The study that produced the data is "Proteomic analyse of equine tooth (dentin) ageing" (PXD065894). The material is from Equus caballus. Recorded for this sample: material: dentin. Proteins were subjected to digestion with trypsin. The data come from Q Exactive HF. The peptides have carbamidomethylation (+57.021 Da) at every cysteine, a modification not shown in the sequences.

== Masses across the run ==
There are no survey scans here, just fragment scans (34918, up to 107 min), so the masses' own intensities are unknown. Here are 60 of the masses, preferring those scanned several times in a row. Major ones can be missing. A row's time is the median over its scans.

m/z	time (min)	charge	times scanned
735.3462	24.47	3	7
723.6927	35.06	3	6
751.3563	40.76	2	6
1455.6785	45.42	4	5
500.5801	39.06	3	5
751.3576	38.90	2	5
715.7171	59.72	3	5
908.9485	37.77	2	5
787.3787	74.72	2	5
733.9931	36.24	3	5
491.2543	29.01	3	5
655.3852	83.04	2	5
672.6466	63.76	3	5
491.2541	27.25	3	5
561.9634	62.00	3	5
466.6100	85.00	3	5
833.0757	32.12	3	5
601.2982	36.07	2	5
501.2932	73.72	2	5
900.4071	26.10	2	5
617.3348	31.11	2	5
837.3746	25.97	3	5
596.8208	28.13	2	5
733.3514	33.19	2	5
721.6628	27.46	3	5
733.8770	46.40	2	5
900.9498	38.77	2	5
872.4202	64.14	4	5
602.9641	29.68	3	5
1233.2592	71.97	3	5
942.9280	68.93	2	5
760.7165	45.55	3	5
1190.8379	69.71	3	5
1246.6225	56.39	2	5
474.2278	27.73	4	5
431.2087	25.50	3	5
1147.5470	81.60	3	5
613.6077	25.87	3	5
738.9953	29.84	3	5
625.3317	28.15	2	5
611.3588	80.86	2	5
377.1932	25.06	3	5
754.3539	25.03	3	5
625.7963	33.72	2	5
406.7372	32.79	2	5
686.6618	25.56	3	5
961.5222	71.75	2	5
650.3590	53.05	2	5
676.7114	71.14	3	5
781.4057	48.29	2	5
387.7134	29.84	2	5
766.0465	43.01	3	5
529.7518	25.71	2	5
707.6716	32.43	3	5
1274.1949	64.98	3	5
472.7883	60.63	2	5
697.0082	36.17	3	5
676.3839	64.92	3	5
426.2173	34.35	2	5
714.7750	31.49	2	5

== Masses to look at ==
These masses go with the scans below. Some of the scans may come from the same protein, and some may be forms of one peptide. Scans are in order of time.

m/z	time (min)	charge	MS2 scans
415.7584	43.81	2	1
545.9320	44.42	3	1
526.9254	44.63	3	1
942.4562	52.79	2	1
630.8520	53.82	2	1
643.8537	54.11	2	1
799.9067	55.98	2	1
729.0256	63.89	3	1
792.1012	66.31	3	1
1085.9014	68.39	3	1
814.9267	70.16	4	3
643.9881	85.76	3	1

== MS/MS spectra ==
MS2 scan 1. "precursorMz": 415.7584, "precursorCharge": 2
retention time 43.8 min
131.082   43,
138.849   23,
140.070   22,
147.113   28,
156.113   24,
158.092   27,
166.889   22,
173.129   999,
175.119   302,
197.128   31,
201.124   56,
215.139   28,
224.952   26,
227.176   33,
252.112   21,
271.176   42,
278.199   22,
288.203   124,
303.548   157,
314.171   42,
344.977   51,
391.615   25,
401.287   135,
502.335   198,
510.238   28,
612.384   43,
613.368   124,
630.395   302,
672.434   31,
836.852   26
Candidate sequences:
#1 SLQTLLR - almost certain
What each peak is: y1 175.12 | y2 288.20 | y3 401.29 | y4 502.34 | y5 630.40 | b2 201.12 | y1-NH3 158.09 | y2-NH3 271.18 | y5-H2O 612.38 | y5-NH3 613.37 | a2 173.13 | int(TL-H2O) 197.13 | int(TL) 215.14 | int(LL) 227.18

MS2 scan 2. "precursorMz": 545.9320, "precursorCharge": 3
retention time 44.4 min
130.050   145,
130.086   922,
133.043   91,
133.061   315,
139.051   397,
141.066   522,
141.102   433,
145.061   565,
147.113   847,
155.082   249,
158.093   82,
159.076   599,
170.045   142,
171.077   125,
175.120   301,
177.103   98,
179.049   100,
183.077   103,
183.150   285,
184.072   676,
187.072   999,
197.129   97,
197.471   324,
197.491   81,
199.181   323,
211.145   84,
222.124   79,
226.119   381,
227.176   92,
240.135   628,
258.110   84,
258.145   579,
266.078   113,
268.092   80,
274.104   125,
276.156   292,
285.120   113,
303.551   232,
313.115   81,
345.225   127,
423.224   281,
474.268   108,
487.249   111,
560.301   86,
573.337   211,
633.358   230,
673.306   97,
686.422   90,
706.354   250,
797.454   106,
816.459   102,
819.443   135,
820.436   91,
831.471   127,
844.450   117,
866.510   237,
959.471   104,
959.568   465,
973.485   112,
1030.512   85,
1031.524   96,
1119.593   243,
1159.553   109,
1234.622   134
Candidate sequences:
#1 GSGEADCGLRPLFEK - almost certain
What each peak is: y1 147.11 | y2 276.16 | y3 423.22 | y5 633.36 | y8 959.57 | y9 1119.59 | y9++ 560.30 | y10 1234.62 | b2 145.06 | y1-NH3 130.09 | y2-H2O 258.15 | b3-H2O 184.07 | b4-H2O 313.12 | int(GEA) 258.11 | int(SGE) 274.10 | C(cam) immonium 133.04

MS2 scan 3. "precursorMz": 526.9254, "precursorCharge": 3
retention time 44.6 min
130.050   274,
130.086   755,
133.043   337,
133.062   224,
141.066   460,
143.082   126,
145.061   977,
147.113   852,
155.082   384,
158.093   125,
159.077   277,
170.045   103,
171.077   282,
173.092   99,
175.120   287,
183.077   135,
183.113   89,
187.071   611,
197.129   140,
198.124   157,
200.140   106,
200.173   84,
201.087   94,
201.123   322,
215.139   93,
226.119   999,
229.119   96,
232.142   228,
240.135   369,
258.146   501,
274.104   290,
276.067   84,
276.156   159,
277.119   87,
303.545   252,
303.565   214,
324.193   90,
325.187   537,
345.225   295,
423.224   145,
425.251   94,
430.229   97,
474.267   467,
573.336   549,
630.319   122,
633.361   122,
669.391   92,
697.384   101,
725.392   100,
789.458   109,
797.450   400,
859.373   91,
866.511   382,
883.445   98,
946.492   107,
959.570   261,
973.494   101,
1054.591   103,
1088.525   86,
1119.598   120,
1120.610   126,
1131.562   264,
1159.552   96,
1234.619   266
Compared with scan 2, the neutral mass is about 57.02 Da lighter. Recurring here: scan 2's y1, y2, y3, y5, y8, y9 and y10.
Candidate sequences:
#1 SGEADCGLRPLFEK - almost certain
What each peak is: y1 147.11 | y2 276.16 | y3 423.22 | y5 633.36 | y6 789.46 | y8 959.57 | y9 1119.60 | y10 1234.62 | b2 145.06 | b3 274.10 | y1-NH3 130.09 | y2-H2O 258.15 | C(cam) immonium 133.04 | y9 iso1 1120.61

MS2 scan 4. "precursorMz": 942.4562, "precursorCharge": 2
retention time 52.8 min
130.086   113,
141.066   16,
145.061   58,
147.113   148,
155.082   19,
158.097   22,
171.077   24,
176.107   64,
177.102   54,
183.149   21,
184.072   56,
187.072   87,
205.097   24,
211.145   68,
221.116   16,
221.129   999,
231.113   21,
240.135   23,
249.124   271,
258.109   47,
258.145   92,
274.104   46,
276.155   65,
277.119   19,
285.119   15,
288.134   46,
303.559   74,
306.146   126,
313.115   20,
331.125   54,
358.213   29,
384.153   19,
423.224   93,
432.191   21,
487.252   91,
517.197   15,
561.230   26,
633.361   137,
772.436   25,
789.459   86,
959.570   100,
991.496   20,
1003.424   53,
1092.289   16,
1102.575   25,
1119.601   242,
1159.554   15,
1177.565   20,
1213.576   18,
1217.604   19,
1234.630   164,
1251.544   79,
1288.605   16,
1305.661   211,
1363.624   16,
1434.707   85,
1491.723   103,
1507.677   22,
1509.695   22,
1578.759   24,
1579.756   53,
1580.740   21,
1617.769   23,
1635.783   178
Compared with scan 2, this peptide measures about 248.12 Da heavier. The peaks in common include that scan's y1, y2, y3, y5, y8, y9 and y10.
Candidate sequences:
#1 TFGSGEADCGLRPLFEK - almost certain
What each peak is: y1 147.11 | y2 276.16 | y3 423.22 | y5 633.36 | y6 789.46 | y8 959.57 | y9 1119.60 | y10 1234.63 | y11 1305.66 | y12 1434.71 | y13 1491.72 | y14 1578.76 | y15 1635.78 | b2 249.12 | b3 306.15 | b12 1251.54 | y1-NH3 130.09 | y2-H2O 258.15 | y6-NH3 772.44 | y9-NH3 1102.58 | y10-NH3 1217.60 | y15-H2O 1617.77 | b2-H2O 231.11 | b3-H2O 288.13 | b5-H2O 432.19 | b6-H2O 561.23 | a2 221.13 | int(GS) 145.06 | int(FG-CO) 177.10 | int(PL-CO) 183.15 | int(GE) 187.07 | int(FG) 205.10 | int(PL) 211.15 | int(GEA) 258.11 | int(SGE) 274.10 | int(FE) 277.12 | int(GSGE) 331.13 | int(PLF) 358.21 | int(PLFE) 487.25

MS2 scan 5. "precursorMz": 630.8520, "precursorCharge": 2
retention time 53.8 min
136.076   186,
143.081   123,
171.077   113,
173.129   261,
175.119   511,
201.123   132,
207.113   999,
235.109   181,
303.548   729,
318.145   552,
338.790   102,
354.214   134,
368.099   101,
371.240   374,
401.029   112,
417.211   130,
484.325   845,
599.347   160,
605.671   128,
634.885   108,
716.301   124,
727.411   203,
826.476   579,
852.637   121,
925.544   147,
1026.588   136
Candidate sequences:
#1 SFTVVQDIPVR - almost certain
What each peak is: y1 175.12 | y3 371.24 | y4 484.33 | y5 599.35 | y6 727.41 | y7 826.48 | y8 925.54 | y9 1026.59 | b2 235.11 | y3-NH3 354.21 | b3-H2O 318.15 | b4-H2O 417.21 | a2 207.11 | int(TV-CO) 173.13 | int(TV) 201.12

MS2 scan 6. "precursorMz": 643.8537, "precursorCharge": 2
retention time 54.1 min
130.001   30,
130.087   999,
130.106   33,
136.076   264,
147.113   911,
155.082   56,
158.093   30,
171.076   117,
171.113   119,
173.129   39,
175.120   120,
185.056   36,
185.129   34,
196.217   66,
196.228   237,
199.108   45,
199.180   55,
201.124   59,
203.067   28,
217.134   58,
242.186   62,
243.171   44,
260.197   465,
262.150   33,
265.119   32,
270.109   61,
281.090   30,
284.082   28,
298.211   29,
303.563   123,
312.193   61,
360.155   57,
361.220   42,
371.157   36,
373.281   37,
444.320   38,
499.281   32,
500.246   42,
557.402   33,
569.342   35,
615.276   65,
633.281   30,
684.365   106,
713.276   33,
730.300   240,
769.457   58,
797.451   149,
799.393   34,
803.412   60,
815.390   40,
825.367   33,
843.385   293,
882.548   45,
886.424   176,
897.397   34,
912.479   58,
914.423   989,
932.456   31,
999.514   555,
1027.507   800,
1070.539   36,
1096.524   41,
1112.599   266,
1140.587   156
Candidate sequences:
#1 DN[Deamidated]LDRDIALLK - highly likely
#2 DN[Deamidated]LRDDIALLK - less likely
What each peak is for the leading candidate: y1 147.11 | y2 260.20 | y3 373.28 | y4 444.32 | y5 557.40 | b5 615.28 | b6 730.30 | b7 843.39 | b8 914.42 | b9 1027.51 | b10 1140.59 | y1-NH3 130.09 | y2-H2O 242.19 | y2-NH3 243.17 | b6-NH3 713.28 | b7-H2O 825.37 | b8-NH3 897.40 | a2 203.07 | a7 815.39 | a8 886.42 | a9 999.51 | a10 1112.60 | int(IA) 185.13 | int(IAL) 298.21 | int(N[Deamidated]LDR) 500.25

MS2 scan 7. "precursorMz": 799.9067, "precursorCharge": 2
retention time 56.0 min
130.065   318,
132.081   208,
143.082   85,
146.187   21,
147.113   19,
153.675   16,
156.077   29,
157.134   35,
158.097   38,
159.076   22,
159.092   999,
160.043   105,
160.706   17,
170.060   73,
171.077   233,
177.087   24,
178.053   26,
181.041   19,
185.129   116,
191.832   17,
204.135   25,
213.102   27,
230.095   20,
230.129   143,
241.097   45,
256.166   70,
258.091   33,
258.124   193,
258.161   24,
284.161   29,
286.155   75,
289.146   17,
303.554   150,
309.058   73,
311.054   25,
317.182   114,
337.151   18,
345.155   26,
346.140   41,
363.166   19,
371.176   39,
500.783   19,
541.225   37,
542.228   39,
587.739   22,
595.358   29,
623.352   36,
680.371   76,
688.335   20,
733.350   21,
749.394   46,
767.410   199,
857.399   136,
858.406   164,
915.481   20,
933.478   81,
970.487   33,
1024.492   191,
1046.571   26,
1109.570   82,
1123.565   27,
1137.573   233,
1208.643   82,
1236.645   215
Candidate sequences:
#1 LAVTTHGSPCLVWAS - almost certain
What each peak is: y2 177.09 | y3 363.17 | b2 185.13 | b6 623.35 | b7 680.37 | b8 767.41 | b10 1024.49 | b11 1137.57 | b12 1236.65 | y2-H2O 159.08 | y3-H2O 345.16 | b8-H2O 749.39 | a2 157.13 | a6 595.36 | a12 1208.64 | int(PC-CO) 230.10 | int(WA-CO) 230.13 | int(PC) 258.09 | int(WA) 258.12 | int(VW-CO) 258.16 | int(VW) 286.16 | int(PCL) 371.18 | W immonium 159.09

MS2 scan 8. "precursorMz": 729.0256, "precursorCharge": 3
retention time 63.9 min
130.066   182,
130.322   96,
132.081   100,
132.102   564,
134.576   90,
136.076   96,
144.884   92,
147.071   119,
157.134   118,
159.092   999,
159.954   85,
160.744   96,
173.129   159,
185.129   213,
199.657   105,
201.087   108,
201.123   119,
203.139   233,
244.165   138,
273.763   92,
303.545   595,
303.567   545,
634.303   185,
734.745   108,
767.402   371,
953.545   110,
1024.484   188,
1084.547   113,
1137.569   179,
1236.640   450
Against scan 7, this peptide measures about 586.26 Da heavier. Recurring here: scan 7's b2, b8, b10, b11 and b12.
Candidate sequences:
#1 LAVTTHGSPCLVWASSDAEAL - highly likely
What each peak is: y1 132.10 | y2 203.14 | b2 185.13 | b8 767.40 | b10 1024.48 | b11 1137.57 | b12 1236.64 | a2 157.13 | int(VT-CO) 173.13 | int(AE) 201.09 | int(VT) 201.12 | W immonium 159.09

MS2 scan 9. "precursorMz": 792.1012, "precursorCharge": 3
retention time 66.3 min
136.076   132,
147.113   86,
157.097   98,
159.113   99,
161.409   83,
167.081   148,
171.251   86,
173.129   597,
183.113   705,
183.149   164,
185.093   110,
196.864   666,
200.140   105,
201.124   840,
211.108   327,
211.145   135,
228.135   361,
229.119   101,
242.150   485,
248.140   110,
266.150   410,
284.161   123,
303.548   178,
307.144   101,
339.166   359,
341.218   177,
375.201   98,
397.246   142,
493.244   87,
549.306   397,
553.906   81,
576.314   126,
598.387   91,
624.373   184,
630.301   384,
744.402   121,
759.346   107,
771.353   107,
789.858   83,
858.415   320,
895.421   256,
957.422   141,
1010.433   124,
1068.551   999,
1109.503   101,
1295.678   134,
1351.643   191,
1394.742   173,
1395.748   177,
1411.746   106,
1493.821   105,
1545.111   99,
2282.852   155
Candidate sequences:
#1 EVQPSVLQVVNLPIVEHSVCK - almost certain
What each peak is: y1 147.11 | y2 307.14 | y4 493.24 | y5 630.30 | y6 759.35 | y7 858.42 | y9 1068.55 | y11 1295.68 | y12 1394.74 | y13 1493.82 | b2 229.12 | b2-H2O 211.11 | b3-H2O 339.17 | a2 201.12 | int(PSV-H2O) 266.15 | int(PSV) 284.16 | int(VLQ) 341.22 | int(PSVL) 397.25 | int(PIVEH) 576.31 | int(PSVLQV) 624.37 | y12 iso1 1395.75

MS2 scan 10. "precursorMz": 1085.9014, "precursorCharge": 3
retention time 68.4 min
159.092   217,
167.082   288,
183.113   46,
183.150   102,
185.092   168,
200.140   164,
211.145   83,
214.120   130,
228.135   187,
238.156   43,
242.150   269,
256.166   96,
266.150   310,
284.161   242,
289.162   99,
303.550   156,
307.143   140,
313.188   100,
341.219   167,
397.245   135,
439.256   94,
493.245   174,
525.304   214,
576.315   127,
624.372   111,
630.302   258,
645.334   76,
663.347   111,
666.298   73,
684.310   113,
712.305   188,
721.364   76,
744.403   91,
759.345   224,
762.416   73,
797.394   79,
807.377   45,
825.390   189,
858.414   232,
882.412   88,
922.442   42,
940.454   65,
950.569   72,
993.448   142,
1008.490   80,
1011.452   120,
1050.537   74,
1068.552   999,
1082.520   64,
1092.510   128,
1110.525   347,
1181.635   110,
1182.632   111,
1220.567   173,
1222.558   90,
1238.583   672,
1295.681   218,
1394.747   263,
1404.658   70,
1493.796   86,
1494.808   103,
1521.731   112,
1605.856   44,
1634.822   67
Relative to scan 9, this peptide measures about 881.40 Da heavier. Recurring here: scan 9's y2, y4, y5, y6, y7, y9, y11 and y12. Shifted by that mass: scan 9's b2 to 1110.53 (b10 here).
Candidate sequences:
#1 ETWTGHIGEVQPSVLQVVNLPIVEHSVCK - almost certain
What each peak is: y2 307.14 | y4 493.25 | y5 630.30 | y6 759.35 | y7 858.41 | y9 1068.55 | y10 1181.64 | y11 1295.68 | y12 1394.75 | b6 712.31 | b7 825.39 | b8 882.41 | b9 1011.45 | b10 1110.53 | b11 1238.58 | b14 1521.73 | b15 1634.82 | y9-H2O 1050.54 | b7-H2O 807.38 | b9-H2O 993.45 | b10-H2O 1092.51 | b11-H2O 1220.57 | b13-H2O 1404.66 | a6 684.31 | a7 797.39 | a10 1082.52 | int(PS-H2O) 167.08 | int(LP-CO) 183.15 | int(PS) 185.09 | int(VQ-CO) 200.14 | int(LP) 211.15 | int(VN) 214.12 | int(VQ) 228.14 | int(LQ) 242.15 | int(PSV-H2O) 266.15 | int(PSV) 284.16 | int(VVN) 313.19 | int(VLQ) 341.22 | int(PSVL) 397.25 | int(PIVE) 439.26 | int(PSVLQ) 525.30 | int(PIVEH) 576.32 | int(PSVLQV) 624.37 | int(PIVEHS) 663.35 | W immonium 159.09 | y10 iso1 1182.63

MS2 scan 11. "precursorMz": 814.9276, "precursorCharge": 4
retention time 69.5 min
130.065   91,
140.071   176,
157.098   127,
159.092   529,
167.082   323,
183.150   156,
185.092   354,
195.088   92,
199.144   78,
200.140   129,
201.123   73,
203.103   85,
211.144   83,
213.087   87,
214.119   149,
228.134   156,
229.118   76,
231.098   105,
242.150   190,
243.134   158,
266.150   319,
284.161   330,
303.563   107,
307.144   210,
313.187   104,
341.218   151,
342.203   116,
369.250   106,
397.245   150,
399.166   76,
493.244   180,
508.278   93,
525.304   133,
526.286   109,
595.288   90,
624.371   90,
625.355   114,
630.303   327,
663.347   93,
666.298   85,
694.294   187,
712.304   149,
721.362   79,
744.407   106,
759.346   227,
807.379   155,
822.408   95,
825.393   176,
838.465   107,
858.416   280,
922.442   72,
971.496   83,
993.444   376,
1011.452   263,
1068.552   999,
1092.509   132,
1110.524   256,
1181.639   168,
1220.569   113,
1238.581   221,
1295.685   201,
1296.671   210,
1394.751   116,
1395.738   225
Candidate sequences:
#1 ETWTGHIGEVQPSVLQVVNLPIVEHSVCK isolated at M+1 - more likely than not
#2 ETWTGHIGEVQPSVLQ[Deamidated]VVNLPIVEHSVCK - less likely
#3 ETWTGHIGEVQPSVLQVVN[Deamidated]LPIVEHSVCK - less likely
What each peak is for the leading candidate: y2 307.14 | y4 493.24 | y5 630.30 | y6 759.35 | y7 858.42 | y8 971.50 | y9 1068.55 | y10 1181.64 | y11 1295.69 | y12 1394.75 | b2 231.10 | b6 712.30 | b7 825.39 | b9 1011.45 | b10 1110.52 | b11 1238.58 | b2-H2O 213.09 | b3-H2O 399.17 | b6-H2O 694.29 | b7-H2O 807.38 | b9-H2O 993.44 | b10-H2O 1092.51 | b11-H2O 1220.57 | a2 203.10 | int(PS-CO) 157.10 | int(PS-H2O) 167.08 | int(LP-CO) 183.15 | int(PS) 185.09 | int(GH) 195.09 | int(VV) 199.14 | int(VQ-CO) 200.14 | int(EV-CO) 201.12 | int(LP) 211.14 | int(VN) 214.12 | int(VQ) 228.13 | int(EV) 229.12 | int(LQ) 242.15 | int(PSV-H2O) 266.15 | int(PSV) 284.16 | int(VVN) 313.19 | int(VLQ) 341.22 | int(IVE) 342.20 | int(PSVL) 397.25 | int(PSVLQ) 525.30 | int(PSVLQV) 624.37 | int(PIVEHS) 663.35 | W immonium 159.09

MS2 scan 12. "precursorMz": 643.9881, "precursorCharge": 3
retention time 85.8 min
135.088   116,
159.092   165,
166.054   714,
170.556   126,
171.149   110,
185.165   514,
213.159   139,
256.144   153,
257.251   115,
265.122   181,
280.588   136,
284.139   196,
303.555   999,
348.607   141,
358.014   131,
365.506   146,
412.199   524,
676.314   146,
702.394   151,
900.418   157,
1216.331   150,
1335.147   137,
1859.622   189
Candidate sequences:
#1 IVEGWDAELGLAPWQVM[Oxidation] - highly likely
What each peak is: y1 166.05 | y2 265.12 | y5 676.31 | b2 213.16 | b8 900.42 | a2 185.17 | int(PWQ) 412.20 | W immonium 159.09

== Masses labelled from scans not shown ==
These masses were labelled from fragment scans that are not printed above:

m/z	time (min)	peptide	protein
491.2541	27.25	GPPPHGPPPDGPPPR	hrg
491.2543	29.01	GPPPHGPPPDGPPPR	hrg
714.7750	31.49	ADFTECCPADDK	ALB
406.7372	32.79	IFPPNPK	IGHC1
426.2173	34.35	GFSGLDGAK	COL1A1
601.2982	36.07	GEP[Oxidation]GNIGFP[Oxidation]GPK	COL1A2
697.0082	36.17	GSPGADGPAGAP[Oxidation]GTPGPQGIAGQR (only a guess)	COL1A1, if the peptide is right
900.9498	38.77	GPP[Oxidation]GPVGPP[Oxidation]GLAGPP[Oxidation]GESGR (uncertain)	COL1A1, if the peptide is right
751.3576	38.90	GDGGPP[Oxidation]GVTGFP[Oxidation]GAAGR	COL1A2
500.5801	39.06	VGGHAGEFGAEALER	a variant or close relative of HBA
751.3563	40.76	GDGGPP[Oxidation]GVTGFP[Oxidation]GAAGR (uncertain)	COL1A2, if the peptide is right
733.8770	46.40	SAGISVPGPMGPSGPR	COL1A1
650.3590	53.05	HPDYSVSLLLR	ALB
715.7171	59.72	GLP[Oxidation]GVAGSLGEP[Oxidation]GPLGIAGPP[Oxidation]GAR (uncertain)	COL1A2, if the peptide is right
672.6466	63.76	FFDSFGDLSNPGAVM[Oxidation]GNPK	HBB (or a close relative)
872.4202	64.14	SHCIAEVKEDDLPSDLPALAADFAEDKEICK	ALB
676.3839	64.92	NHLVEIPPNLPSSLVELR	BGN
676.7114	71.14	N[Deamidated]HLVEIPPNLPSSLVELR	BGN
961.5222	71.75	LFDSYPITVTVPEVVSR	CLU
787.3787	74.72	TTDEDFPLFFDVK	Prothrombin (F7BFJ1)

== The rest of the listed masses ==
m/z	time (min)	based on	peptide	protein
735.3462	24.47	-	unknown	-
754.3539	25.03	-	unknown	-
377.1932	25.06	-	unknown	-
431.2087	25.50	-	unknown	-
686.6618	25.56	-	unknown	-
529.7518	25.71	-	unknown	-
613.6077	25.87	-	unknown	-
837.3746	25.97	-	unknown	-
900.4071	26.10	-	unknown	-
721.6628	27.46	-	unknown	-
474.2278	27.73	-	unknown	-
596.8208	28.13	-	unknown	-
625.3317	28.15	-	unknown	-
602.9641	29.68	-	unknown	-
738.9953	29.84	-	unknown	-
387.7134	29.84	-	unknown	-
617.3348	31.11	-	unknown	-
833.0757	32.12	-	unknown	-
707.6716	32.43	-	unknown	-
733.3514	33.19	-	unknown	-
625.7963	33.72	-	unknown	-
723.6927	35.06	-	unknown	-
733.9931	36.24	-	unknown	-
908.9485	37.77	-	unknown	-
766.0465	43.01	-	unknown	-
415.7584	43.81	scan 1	SLQTLLR	HABP2
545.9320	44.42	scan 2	GSGEADCGLRPLFEK	Prothrombin (F7BFJ1)
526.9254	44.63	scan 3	SGEADCGLRPLFEK	Prothrombin (F7BFJ1)
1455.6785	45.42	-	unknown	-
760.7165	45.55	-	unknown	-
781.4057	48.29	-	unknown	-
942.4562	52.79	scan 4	TFGSGEADCGLRPLFEK	Prothrombin (F7BFJ1)
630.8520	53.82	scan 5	SFTVVQDIPVR	A2M
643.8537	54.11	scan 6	DN[Deamidated]LDRDIALLK	Prothrombin (F7BFJ1)
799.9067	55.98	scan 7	LAVTTHGSPCLVWAS	Prothrombin (F7BFJ1)
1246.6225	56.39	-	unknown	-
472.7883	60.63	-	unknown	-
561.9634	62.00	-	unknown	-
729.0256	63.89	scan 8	LAVTTHGSPCLVWASSDAEAL	Prothrombin (F7BFJ1)
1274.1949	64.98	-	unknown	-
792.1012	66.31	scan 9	EVQPSVLQVVNLPIVEHSVCK	Prothrombin (F7BFJ1)
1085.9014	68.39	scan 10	ETWTGHIGEVQPSVLQVVNLPIVEHSVCK	Prothrombin (F7BFJ1)
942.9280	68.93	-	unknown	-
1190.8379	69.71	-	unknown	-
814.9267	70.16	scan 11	ETWTGHIGEVQPSVLQVVNLPIVEHSVCK isolated at M+1 (modification uncertain)	Prothrombin (F7BFJ1)
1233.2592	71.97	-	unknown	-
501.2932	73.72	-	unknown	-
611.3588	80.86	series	likely a PEG-type polymer or detergent, in a series with steps of C2H4O	-
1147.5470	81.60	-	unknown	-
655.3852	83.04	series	likely a PEG-type polymer or detergent, in a series with steps of C2H4O	-
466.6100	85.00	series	likely a PEG-type polymer or detergent, in a series with steps of C2H4O	-
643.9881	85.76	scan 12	IVEGWDAELGLAPWQVM[Oxidation]	Prothrombin (F7BFJ1)

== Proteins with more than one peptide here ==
- Scans 2, 3, 4, 6, 7, 8, 9, 10, 11 and 12: 9 peptides of Prothrombin (F2, F7BFJ1). These scans cover residues 225-245, 328-344, 364-380, 457-467 and 509-537 of its 622 residues.